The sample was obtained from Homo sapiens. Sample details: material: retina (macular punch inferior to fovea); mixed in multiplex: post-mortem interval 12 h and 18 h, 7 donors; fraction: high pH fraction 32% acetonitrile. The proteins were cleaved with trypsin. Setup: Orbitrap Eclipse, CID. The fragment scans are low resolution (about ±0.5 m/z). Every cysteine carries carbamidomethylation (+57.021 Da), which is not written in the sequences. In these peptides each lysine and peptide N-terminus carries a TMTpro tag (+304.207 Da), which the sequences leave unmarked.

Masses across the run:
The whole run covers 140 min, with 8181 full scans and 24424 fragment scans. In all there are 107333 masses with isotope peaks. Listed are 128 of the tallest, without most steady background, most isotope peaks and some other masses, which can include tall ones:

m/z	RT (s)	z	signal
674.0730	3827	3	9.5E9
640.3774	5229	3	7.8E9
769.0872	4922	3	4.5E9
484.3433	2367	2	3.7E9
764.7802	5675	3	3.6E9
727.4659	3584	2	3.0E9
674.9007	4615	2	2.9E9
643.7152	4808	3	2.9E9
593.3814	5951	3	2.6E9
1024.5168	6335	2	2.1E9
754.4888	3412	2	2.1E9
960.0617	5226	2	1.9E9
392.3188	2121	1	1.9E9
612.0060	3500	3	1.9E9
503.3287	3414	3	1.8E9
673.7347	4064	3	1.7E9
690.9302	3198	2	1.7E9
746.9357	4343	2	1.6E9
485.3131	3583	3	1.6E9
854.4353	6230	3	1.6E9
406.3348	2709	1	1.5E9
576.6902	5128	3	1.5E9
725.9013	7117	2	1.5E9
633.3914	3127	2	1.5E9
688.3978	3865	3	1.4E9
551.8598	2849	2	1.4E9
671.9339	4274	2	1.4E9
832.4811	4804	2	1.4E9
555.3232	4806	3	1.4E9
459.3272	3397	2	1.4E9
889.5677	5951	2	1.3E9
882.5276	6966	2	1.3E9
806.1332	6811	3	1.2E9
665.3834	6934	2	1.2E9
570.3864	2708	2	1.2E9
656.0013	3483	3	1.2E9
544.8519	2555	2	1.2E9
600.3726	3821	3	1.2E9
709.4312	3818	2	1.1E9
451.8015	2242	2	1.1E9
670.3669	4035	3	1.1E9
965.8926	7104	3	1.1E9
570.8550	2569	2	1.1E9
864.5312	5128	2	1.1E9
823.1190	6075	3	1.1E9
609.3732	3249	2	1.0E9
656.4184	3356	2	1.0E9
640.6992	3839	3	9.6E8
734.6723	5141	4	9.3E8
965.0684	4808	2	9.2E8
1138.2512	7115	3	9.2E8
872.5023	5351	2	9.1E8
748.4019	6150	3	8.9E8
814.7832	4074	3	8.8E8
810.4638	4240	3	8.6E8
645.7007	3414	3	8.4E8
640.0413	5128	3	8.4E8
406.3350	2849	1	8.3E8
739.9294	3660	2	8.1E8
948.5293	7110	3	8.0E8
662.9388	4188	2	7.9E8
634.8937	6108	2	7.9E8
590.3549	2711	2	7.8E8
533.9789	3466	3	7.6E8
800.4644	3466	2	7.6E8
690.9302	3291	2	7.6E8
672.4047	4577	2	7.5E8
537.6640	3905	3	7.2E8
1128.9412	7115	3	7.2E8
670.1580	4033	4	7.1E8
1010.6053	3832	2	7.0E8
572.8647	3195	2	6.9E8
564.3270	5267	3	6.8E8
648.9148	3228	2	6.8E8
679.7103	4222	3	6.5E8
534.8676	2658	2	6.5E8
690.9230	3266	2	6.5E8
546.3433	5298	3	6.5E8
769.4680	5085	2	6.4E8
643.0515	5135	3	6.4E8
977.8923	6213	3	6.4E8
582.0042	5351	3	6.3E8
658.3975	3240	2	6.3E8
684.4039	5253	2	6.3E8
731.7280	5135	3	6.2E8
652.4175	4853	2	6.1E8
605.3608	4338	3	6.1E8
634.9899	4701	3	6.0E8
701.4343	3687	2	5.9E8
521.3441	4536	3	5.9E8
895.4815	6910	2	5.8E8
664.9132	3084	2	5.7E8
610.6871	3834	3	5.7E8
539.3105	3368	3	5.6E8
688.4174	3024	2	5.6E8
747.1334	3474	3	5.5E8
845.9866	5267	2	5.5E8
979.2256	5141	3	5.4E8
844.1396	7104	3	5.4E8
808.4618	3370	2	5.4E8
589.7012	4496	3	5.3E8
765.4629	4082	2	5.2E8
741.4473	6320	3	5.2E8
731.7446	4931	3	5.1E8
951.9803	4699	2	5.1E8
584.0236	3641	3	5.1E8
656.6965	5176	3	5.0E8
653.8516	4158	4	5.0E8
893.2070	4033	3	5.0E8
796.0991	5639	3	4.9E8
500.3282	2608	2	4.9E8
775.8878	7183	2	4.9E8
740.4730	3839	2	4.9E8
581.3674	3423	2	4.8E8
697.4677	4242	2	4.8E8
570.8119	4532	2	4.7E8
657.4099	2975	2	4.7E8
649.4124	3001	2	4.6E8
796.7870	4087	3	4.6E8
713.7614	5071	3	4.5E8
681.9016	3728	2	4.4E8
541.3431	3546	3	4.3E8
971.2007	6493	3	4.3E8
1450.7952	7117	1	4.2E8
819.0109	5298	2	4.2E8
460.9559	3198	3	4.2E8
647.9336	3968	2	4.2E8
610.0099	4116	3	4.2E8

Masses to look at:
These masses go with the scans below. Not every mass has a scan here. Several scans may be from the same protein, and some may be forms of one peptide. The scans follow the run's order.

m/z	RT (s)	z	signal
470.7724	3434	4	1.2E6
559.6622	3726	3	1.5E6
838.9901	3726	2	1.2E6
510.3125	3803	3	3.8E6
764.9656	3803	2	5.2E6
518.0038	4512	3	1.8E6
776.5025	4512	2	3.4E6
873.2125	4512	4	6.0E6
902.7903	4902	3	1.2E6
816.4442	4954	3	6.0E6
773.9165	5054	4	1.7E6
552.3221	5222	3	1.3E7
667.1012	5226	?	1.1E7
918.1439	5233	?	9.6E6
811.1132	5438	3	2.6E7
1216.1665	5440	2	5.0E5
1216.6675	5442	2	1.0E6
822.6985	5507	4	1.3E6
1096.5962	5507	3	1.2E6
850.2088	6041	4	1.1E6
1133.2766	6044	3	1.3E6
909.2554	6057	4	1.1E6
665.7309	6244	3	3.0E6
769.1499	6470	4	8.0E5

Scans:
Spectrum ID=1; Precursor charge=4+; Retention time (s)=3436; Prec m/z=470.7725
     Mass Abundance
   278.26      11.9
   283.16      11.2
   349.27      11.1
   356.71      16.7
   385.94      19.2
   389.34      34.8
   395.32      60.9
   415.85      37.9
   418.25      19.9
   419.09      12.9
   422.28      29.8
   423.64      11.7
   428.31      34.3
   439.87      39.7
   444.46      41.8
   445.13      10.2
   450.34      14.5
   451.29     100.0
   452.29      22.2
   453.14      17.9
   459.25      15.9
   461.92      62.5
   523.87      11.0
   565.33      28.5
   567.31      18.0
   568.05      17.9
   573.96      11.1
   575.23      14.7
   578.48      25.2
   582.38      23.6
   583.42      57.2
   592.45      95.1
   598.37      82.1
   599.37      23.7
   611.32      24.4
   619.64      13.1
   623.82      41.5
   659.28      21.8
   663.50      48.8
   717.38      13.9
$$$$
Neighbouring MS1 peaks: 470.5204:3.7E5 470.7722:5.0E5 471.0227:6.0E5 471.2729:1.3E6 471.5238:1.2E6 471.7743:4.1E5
Best candidate: LHSFQEHVFK [0.99]
From: SH3 and cysteine-rich domain-containing protein 2 (STAC2, Q6ZMT1)
Peak identities: {"451.29": "y1+", "598.37": "y2+", "349.27": "y3++", "663.50": "y8++", "418.25": "b1+", "278.26": "b2++", "459.25": "b5++", "523.87": "b6++", "592.45": "b7++", "428.31": "b8+++", "395.32": "b4++ or b7+++", "452.29": "y1+ M+1", "599.37": "y2+ M+1"}

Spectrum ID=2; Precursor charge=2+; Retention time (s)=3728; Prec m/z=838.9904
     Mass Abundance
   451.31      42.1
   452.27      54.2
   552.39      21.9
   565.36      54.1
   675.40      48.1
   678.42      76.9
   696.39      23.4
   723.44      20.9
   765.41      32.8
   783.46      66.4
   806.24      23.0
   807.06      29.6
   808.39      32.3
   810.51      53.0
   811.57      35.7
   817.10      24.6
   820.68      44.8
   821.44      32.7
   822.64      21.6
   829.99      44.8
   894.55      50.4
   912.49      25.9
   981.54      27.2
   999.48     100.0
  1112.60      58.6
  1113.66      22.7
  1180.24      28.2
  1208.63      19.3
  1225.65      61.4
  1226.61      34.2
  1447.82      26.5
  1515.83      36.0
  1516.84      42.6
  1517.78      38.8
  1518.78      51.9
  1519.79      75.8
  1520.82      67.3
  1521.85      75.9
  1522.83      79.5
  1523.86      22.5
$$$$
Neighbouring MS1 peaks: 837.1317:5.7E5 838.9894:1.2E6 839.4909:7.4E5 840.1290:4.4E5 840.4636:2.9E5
Best candidate: FLLSESGSTK [0.99]
From: Hexokinase HKDC1 (HKDC1, Q2TB90)
Peak identities: {"451.31": "y1+", "552.39": "y2+", "696.39": "y4+", "783.46": "y5+", "912.49": "y6+", "999.48": "y7+", "1112.60": "y8+", "1225.65": "y9+", "452.27": "b1+", "565.36": "b2+", "678.42": "b3+", "765.41": "b4+", "894.55": "b5+", "981.54": "b6+", "1208.63": "b9-H2O+ or y9-NH3+", "829.99": "p-H2O++", "1113.66": "y8+ M+1"}

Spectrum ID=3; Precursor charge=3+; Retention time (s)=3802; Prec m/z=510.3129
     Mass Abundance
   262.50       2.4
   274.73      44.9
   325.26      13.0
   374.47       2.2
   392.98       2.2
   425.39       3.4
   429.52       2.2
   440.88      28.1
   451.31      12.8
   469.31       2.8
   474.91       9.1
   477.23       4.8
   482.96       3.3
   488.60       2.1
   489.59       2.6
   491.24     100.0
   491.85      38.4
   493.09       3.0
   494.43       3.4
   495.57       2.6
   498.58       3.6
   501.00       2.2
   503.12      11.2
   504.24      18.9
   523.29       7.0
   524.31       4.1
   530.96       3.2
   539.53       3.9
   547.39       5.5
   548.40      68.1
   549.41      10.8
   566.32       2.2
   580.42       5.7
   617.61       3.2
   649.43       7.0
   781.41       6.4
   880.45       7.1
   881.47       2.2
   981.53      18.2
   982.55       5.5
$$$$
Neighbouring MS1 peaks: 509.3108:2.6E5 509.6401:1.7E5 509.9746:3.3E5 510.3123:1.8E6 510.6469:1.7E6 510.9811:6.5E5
Best candidate: IFSEVTPK [0.85]; alternatively VYDVVTPK [0.15]
From: NAD-dependent protein deacetylase sirtuin-2 (SIRT2, Q8IXJ6)
Peak identities for the first candidate: {"451.31": "y1+", "548.40": "y2+", "274.73": "y2++", "649.43": "y3+", "325.26": "y3++", "781.41": "b4+", "880.45": "b5+", "440.88": "b5++", "981.53": "b6+", "491.24": "b6++", "504.24": "p-H2O+++", "549.41": "y2+ M+1", "881.47": "b5+ M+1", "982.55": "b6+ M+1"}

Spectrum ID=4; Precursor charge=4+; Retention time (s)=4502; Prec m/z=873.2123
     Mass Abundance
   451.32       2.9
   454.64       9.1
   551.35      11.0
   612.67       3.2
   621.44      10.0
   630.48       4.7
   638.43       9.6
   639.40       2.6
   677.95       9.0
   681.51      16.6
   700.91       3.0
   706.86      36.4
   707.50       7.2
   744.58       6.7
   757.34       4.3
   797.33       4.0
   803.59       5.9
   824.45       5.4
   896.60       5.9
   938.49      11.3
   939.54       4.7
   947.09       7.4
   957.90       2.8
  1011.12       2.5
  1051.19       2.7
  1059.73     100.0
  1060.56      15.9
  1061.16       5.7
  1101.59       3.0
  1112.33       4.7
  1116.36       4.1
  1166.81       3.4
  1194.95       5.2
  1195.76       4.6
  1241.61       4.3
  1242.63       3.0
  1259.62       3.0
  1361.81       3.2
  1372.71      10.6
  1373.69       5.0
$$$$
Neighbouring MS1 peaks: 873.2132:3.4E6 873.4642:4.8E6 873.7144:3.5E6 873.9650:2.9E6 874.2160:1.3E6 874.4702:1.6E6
Best candidate: GYIWNYGTLPQTWEDPHEKDK [0.99]
From: Inorganic pyrophosphatase 2, mitochondrial (PPA2, Q9H2U2)
Peak identities: {"451.32": "y1+", "1361.81": "y6+", "681.51": "y6++", "803.59": "y8++", "896.60": "y9++", "947.09": "y10++", "1011.12": "y11++", "1059.73": "y12++", "706.86": "y12+++", "1116.36": "y13++", "744.58": "y13+++", "1166.81": "y14++", "638.43": "b3+", "824.45": "b4+", "938.49": "b5+", "1101.59": "b6+", "551.35": "b6++", "1259.62": "b8+", "1372.71": "b9+", "1241.61": "b8-H2O+", "621.44": "b3-NH3+ or b8-H2O++", "639.40": "b3+ M+1", "939.54": "b5+ M+1", "1373.69": "b9+ M+1"}

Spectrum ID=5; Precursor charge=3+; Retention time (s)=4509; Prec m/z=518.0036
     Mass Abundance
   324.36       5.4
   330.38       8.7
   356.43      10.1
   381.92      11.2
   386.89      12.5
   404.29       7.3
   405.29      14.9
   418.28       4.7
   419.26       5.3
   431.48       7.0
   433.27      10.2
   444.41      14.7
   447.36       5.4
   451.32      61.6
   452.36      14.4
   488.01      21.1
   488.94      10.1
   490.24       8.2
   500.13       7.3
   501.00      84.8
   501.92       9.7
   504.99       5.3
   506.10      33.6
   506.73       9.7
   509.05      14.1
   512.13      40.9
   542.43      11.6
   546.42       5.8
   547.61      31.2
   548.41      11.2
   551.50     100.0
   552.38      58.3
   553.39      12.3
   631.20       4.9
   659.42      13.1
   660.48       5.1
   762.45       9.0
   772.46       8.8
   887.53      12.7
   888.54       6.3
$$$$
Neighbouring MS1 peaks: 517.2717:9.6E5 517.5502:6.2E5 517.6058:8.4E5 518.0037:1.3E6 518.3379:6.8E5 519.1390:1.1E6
Best candidate: QILIDLTK [0.99]
From: Hexokinase HKDC1 (HKDC1, Q2TB90)
Peak identities: {"451.32": "y1+", "552.38": "y2+", "447.36": "y5++", "433.27": "b1+", "546.42": "b2+", "659.42": "b3+", "330.38": "b3++", "772.46": "b4+", "386.89": "b4++", "887.53": "b5+", "444.41": "b5++", "501.00": "b6++", "551.50": "b7++", "762.45": "y4-H2O+", "381.92": "y4-H2O++", "542.43": "b7-H2O++", "405.29": "a1+", "512.13": "p-H2O+++", "452.36": "y1+ M+1", "553.39": "y2+ M+1", "660.48": "b3+ M+1", "888.54": "b5+ M+1"}

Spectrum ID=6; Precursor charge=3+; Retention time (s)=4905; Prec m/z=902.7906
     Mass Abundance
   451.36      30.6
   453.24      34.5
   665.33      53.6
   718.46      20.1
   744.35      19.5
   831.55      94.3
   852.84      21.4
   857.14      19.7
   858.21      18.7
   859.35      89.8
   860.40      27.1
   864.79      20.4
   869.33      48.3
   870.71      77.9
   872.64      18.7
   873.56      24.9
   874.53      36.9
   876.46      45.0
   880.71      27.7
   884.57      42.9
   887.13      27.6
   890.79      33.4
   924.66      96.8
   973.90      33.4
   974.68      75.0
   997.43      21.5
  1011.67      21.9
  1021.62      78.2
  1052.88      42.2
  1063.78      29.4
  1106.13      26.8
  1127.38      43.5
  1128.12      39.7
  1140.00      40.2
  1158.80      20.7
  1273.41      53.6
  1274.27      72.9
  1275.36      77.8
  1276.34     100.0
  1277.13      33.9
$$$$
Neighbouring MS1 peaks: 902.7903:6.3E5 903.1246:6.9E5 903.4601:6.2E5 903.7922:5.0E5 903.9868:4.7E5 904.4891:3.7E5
Best candidate: FEYN[Deamidated]GSCGYLLKPDFMR [0.85]
From: 1-phosphatidylinositol 4,5-bisphosphate phosphodiesterase beta-4 (PLCB4, Q15147)
Peak identities: {"453.24": "y3+", "665.33": "y5+", "852.84": "y11++", "924.66": "y13++", "1063.78": "y15++", "744.35": "b3+", "859.35": "b4+", "1021.62": "b12++", "887.13": "y12-H2O++", "860.40": "b4+ M+1"}

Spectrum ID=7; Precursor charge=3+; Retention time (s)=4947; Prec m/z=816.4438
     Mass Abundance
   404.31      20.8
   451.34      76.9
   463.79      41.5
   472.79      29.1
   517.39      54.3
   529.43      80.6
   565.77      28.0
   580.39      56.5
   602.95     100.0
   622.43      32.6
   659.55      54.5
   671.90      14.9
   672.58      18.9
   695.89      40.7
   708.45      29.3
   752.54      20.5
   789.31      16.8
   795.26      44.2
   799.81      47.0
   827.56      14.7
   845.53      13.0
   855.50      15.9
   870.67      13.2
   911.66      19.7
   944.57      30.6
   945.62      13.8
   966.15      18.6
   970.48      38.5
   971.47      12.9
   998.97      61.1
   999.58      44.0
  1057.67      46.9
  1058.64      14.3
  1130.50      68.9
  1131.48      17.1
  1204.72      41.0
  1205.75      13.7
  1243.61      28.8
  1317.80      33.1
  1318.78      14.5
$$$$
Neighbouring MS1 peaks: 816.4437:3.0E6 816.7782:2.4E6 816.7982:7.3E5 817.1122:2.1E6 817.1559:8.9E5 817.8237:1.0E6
Best candidate: VLPGSSVLFLCDM[Oxidation]QEK [0.99]
From: Isochorismatase domain-containing protein 2 (ISOC2, Q96AB3)
Peak identities: {"451.34": "y1+", "580.39": "y2+", "708.45": "y3+", "855.50": "y4+", "970.48": "y5+", "1130.50": "y6+", "565.77": "y6++", "1243.61": "y7+", "622.43": "y7++", "695.89": "y8++", "752.54": "y9++", "966.15": "y14++", "404.31": "b1+", "517.39": "b2+", "845.53": "b6+", "944.57": "b7+", "472.79": "b7++", "1057.67": "b8+", "529.43": "b8++", "1204.72": "b9+", "602.95": "b9++", "1317.80": "b10+", "659.55": "b10++", "870.67": "b13++", "998.97": "b15++", "827.56": "b6-H2O+", "945.62": "b7+ M+1", "971.47": "y5+ M+1", "1058.64": "b8+ M+1", "1131.48": "y6+ M+1", "1205.75": "b9+ M+1", "1318.78": "b10+ M+1"}

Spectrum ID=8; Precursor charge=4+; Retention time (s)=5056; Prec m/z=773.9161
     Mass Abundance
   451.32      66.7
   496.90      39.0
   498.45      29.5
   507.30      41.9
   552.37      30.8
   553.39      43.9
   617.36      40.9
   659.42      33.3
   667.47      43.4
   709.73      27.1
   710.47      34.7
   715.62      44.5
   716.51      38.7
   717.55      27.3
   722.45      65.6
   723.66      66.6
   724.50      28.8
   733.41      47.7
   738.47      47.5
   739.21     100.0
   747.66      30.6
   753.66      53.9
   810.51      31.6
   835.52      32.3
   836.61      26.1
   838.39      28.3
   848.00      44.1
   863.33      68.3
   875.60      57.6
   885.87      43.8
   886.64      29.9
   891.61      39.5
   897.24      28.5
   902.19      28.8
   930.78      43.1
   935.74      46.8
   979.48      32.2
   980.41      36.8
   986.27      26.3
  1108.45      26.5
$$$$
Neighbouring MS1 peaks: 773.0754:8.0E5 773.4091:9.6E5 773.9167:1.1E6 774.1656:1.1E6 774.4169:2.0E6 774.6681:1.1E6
Best candidate: SN[Deamidated]AHYNLQNAFNLAEQHLGLTK [0.60]; alternatively SNAHYN[Deamidated]LQNAFNLAEQHLGLTK [0.35]
From: Spectrin beta chain, non-erythrocytic 1 (SPTBN1, Q01082)
Peak identities for the first candidate: {"451.32": "y1+", "552.37": "y2+", "722.45": "y4+", "835.52": "y5+", "838.39": "y12++", "930.78": "y14++", "1108.45": "y17++", "739.21": "y17+++", "507.30": "b2+", "496.90": "b6++", "553.39": "b7++", "617.36": "b8++", "709.73": "b10++", "897.24": "b13++", "753.66": "b17+++"}

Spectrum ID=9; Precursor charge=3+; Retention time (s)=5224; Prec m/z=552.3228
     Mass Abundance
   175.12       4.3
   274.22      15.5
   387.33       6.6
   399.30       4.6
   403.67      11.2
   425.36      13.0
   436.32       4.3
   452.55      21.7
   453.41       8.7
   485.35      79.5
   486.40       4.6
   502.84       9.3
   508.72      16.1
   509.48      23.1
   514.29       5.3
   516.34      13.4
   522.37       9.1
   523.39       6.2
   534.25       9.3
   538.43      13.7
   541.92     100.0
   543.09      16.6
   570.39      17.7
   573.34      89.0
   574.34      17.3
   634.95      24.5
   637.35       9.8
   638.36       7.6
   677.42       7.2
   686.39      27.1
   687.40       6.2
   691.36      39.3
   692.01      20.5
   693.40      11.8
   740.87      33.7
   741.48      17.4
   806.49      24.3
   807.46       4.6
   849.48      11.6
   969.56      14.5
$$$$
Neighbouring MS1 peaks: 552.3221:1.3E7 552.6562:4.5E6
Best candidate: MISGLYLGELVR [0.99]
From: Hexokinase HKDC1 (HKDC1, Q2TB90)
Peak identities: {"175.12": "y1+", "274.22": "y2+", "387.33": "y3+", "516.34": "y4+", "573.34": "y5+", "686.39": "y6+", "849.48": "y7+", "425.36": "y7++", "436.32": "b1+", "693.40": "b4+", "806.49": "b5+", "969.56": "b6+", "485.35": "b6++", "541.92": "b7++", "570.39": "b8++", "634.95": "b9++", "691.36": "b10++", "740.87": "b11++", "574.34": "y5+ M+1", "687.40": "y6+ M+1", "807.46": "b5+ M+1"}

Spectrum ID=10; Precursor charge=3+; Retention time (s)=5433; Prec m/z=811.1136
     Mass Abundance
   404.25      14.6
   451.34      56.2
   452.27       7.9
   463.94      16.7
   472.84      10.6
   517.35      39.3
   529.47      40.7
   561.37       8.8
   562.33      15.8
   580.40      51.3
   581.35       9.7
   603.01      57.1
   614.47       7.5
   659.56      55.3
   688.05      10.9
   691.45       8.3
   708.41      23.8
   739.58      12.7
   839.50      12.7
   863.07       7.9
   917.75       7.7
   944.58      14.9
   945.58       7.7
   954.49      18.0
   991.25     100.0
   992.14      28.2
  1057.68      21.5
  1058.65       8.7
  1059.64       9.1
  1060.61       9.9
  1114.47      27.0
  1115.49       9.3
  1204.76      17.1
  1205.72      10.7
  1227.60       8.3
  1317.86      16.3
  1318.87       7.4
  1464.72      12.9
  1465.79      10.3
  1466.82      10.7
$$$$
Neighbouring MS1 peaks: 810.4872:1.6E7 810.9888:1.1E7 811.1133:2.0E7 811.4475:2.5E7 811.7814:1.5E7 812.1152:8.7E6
Against scan 7, this peptide measures about 15.99 Da lighter. The peaks in common include scan 7's b8++, b9+, b9++, b10+, b10++, y1+, y2+ and y3+. Shifted by that mass, divided by the ion's charge: scan 7's b15++ to 991.25, y4+ to 839.50, y5+ to 954.49, y6+ to 1114.47, y7+ to 1227.60.
Best candidate: VLPGSSVLFLCDMQEK [0.99]
From: Isochorismatase domain-containing protein 2 (ISOC2, Q96AB3)
Peak identities: {"451.34": "y1+", "580.40": "y2+", "708.41": "y3+", "839.50": "y4+", "954.49": "y5+", "1114.47": "y6+", "1227.60": "y7+", "688.05": "y8++", "404.25": "b1+", "517.35": "b2+", "614.47": "b3+", "944.58": "b7+", "472.84": "b7++", "1057.68": "b8+", "529.47": "b8++", "1204.76": "b9+", "603.01": "b9++", "1317.86": "b10+", "659.56": "b10++", "739.58": "b11++", "991.25": "b15++", "562.33": "y2-H2O+", "691.45": "y3-NH3+", "917.75": "b14-H2O++", "452.27": "y1+ M+1", "581.35": "y2+ M+1", "945.58": "b7+ M+1", "1058.65": "b8+ M+1", "1115.49": "y6+ M+1", "1205.72": "b9+ M+1", "1318.87": "b10+ M+1"}

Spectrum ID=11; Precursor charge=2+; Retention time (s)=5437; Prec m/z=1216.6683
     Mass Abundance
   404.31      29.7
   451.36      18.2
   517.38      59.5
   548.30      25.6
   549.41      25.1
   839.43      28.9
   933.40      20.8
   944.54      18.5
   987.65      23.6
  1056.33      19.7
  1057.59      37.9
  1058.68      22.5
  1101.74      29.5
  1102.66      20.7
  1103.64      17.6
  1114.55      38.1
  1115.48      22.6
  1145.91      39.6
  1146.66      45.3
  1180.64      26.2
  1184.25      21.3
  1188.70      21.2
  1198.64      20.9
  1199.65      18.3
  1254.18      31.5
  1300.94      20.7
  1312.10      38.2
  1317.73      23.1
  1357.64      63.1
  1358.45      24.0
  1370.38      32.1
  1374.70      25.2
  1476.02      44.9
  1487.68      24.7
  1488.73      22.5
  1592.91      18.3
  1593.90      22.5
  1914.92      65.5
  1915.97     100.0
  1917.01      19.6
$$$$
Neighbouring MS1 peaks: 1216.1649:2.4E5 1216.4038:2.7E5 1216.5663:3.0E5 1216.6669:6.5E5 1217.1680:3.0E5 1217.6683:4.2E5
Best candidate: VLPGSSVLFLCDMQEK as its M+1 isotope [0.90]
From: Isochorismatase domain-containing protein 2 (ISOC2, Q96AB3)
Peak identities: {"451.36": "y1+", "839.43": "y4+", "1114.55": "y6+", "1374.70": "y8+", "1487.68": "y9+", "1914.92": "y14+", "404.31": "b1+", "517.38": "b2+", "944.54": "b7+", "1057.59": "b8+", "1317.73": "b10+", "1592.91": "b12+", "1357.64": "y8-NH3+", "1058.68": "b8+ M+1", "1115.48": "y6+ M+1", "1358.45": "y8-NH3+ M+1", "1488.73": "y9+ M+1", "1593.90": "b12+ M+1"}

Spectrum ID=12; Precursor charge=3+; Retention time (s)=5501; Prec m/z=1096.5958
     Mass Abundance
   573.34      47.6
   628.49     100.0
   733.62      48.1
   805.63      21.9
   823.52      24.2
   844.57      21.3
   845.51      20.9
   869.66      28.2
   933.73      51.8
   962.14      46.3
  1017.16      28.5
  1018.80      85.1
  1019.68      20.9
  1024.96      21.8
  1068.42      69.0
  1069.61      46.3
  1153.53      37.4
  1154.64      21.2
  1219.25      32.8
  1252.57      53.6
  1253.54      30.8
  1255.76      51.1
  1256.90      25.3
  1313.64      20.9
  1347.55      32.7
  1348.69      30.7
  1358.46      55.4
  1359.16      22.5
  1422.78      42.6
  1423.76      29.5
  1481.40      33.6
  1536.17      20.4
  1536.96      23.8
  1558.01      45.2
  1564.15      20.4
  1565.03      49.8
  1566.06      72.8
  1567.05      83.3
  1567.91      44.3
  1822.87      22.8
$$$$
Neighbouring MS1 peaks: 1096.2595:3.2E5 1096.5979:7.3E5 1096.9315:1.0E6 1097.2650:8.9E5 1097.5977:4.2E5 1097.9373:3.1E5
Best candidate: YQNLKPIGSGAQGIVCAAYDAVLDR [0.90]
From: Mitogen-activated protein kinase 10 (MAPK10, P53779)
Peak identities: {"573.34": "y5+", "1153.53": "y10+", "1252.57": "y11+", "1422.78": "y13+", "1822.87": "y18+", "1017.16": "y20++", "823.52": "b4+", "1255.76": "b5+", "628.49": "b5++", "733.62": "b7++", "805.63": "b9++", "869.66": "b11++", "933.73": "b12++", "962.14": "b13++", "1018.80": "b14++", "1068.42": "b15++", "1219.25": "b18++", "1358.46": "b20++", "1154.64": "y10+ M+1", "1253.54": "y11+ M+1", "1256.90": "b5+ M+1", "1423.76": "y13+ M+1"}

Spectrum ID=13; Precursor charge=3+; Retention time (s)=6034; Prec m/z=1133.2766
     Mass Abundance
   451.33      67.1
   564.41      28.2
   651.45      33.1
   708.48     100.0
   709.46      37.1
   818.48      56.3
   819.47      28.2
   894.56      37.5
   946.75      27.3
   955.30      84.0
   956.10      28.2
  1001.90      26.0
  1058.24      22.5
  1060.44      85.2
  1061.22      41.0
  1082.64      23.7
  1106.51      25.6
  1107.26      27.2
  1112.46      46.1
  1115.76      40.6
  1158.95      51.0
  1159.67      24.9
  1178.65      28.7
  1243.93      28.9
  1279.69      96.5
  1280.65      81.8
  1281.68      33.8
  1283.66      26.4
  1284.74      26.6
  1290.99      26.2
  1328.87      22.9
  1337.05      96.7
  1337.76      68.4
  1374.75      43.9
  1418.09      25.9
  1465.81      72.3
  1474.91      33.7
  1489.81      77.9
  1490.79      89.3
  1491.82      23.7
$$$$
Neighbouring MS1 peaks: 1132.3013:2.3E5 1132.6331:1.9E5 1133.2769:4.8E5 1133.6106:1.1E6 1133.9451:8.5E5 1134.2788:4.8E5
Best candidate: ELSAIGSDTTPLPSWAALNSSTWGSLK [0.90]
From: Sorting nexin-8 (SNX8, Q9Y5X2)
Peak identities: {"451.33": "y1+", "564.41": "y2+", "651.45": "y3+", "708.48": "y4+", "894.56": "y5+", "1082.64": "y7+", "1283.66": "y9+", "955.30": "y15++", "1060.44": "y17++", "1290.99": "y22++", "818.48": "b5+", "1178.65": "b9+", "1279.69": "b10+", "1489.81": "b12+", "1001.90": "b17++", "1058.24": "b18++", "1158.95": "b20++", "1243.93": "b22-H2O++", "1418.09": "b25++ or y25-NH3++", "709.46": "y4+ M+1", "819.47": "b5+ M+1", "1280.65": "b10+ M+1", "1284.74": "y9+ M+1", "1490.79": "b12+ M+1"}

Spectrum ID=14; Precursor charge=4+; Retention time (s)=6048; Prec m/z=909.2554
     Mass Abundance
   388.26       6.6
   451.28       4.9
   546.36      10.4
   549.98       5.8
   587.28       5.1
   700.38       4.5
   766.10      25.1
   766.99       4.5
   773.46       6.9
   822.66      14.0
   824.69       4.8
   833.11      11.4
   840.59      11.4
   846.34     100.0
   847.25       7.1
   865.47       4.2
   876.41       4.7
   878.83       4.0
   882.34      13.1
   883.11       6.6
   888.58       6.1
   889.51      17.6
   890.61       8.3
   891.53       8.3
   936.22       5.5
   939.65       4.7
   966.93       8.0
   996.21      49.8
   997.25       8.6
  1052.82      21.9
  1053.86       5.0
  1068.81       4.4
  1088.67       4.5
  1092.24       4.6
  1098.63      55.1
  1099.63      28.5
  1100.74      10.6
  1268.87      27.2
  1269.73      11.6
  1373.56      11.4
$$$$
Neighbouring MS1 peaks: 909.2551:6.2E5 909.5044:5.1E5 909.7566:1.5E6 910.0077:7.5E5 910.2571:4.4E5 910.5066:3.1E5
Best candidate: SAPESIPDTFEDAVNILKPSTIIGVAGAGR [0.90]
From: NAD-dependent malic enzyme, mitochondrial (ME2, P23368)
Peak identities: {"587.28": "y7+", "700.38": "y8+", "1098.63": "y12+", "549.98": "y12++", "766.10": "y13++", "822.66": "y14++", "936.22": "y16++", "1373.56": "y24++", "889.51": "b6+", "833.11": "b13++", "939.65": "b15++", "996.21": "b16++", "1052.82": "b17++", "1268.87": "b18++", "890.61": "b6+ M+1", "1099.63": "y12+ M+1"}

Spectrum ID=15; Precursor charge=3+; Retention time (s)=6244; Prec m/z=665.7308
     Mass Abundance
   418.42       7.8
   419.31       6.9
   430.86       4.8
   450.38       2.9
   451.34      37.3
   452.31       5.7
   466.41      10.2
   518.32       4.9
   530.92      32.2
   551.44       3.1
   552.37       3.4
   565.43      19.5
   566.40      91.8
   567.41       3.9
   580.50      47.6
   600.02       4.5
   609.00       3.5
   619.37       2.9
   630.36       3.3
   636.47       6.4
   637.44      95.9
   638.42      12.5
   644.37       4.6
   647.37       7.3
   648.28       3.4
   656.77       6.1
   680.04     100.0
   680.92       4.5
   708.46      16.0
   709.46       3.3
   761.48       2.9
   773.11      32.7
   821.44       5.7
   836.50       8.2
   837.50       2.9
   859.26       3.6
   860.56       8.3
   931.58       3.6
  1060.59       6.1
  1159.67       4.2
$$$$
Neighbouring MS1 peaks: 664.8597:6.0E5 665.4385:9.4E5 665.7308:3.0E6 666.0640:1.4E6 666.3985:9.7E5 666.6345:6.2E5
Best candidate: LETLVAEVQAWK [0.99]
From: Lysine-specific demethylase 5B (KDM5B, Q9UGL1)
Peak identities: {"451.34": "y1+", "637.44": "y2+", "708.46": "y3+", "836.50": "y4+", "418.42": "b1+", "761.48": "b4+", "860.56": "b5+", "931.58": "b6+", "466.41": "b6++", "1060.59": "b7+", "530.92": "b7++", "1159.67": "b8+", "580.50": "b8++", "644.37": "b9++", "680.04": "b10++", "773.11": "b11++", "619.37": "y2-H2O+", "630.36": "b3-H2O+", "452.31": "y1+ M+1", "638.42": "y2+ M+1", "709.46": "y3+ M+1", "837.50": "y4+ M+1"}

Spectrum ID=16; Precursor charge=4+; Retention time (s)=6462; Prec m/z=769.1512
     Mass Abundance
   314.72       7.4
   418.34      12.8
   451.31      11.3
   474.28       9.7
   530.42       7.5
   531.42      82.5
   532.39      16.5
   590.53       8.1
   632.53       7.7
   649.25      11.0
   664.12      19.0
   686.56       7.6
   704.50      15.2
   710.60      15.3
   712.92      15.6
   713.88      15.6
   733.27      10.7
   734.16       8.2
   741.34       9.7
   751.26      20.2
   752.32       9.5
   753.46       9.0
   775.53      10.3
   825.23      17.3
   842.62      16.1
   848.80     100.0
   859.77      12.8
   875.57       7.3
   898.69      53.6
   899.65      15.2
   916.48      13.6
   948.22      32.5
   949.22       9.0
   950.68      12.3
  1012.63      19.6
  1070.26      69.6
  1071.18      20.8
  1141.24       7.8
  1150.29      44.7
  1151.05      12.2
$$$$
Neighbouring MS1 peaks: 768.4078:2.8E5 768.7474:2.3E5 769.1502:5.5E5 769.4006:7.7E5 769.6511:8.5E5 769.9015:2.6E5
Best candidate: IIPFCDEVM[Oxidation]QLLLENLGNENVHR [0.90]
From: Importin subunit beta-1 (KPNB1, Q14974)
Peak identities: {"704.50": "y12++", "898.69": "y15++", "948.22": "y16++", "632.53": "y16+++", "1012.63": "y17++", "1070.26": "y18++", "1150.29": "y19++", "848.80": "y21+++", "418.34": "b1+", "531.42": "b2+", "314.72": "b3++", "775.53": "b4+", "590.53": "b7++", "1141.24": "y19-H2O++", "532.39": "b2+ M+1"}

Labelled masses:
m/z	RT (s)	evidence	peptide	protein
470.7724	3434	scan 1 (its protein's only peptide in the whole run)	LHSFQEHVFK	STAC2 (rests on one peptide)
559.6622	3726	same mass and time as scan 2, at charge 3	FLLSESGSTK	HKDC1
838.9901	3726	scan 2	FLLSESGSTK	HKDC1
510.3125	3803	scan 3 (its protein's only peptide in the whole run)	IFSEVTPK	SIRT2 (rests on one peptide)
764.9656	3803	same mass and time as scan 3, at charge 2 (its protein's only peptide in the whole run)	IFSEVTPK	SIRT2 (rests on one peptide)
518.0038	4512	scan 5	QILIDLTK	HKDC1
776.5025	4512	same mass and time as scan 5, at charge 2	QILIDLTK	HKDC1
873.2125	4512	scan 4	GYIWNYGTLPQTWEDPHEKDK	PPA2
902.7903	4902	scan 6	FEYN[Deamidated]GSCGYLLKPDFMR	PLCB4
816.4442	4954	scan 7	VLPGSSVLFLCDM[Oxidation]QEK	ISOC2
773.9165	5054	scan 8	SN[Deamidated]AHYNLQNAFNLAEQHLGLTK (site uncertain)	SPTBN1
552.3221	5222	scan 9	MISGLYLGELVR	HKDC1
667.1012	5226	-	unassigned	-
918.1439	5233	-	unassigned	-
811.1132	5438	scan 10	VLPGSSVLFLCDMQEK	ISOC2
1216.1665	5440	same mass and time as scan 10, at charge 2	VLPGSSVLFLCDMQEK	ISOC2
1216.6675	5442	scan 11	VLPGSSVLFLCDMQEK as its M+1 isotope	ISOC2
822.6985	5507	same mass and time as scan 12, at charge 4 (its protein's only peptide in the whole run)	YQNLKPIGSGAQGIVCAAYDAVLDR	MAPK10 (rests on one peptide)
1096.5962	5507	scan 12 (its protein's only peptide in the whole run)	YQNLKPIGSGAQGIVCAAYDAVLDR	MAPK10 (rests on one peptide)
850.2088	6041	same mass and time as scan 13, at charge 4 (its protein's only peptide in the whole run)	ELSAIGSDTTPLPSWAALNSSTWGSLK	SNX8 (rests on one peptide)
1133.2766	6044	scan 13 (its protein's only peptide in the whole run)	ELSAIGSDTTPLPSWAALNSSTWGSLK	SNX8 (rests on one peptide)
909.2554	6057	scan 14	SAPESIPDTFEDAVNILKPSTIIGVAGAGR	ME2
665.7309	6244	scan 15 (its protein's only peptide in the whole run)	LETLVAEVQAWK	KDM5B (rests on one peptide)
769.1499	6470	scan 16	IIPFCDEVM[Oxidation]QLLLENLGNENVHR	KPNB1

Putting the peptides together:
- Scans 2, 5 and 9: 3 peptides of Hexokinase HKDC1 (HKDC1, Q2TB90). These scans cover residues 296-307, 442-451 and 755-762 of its 917 residues.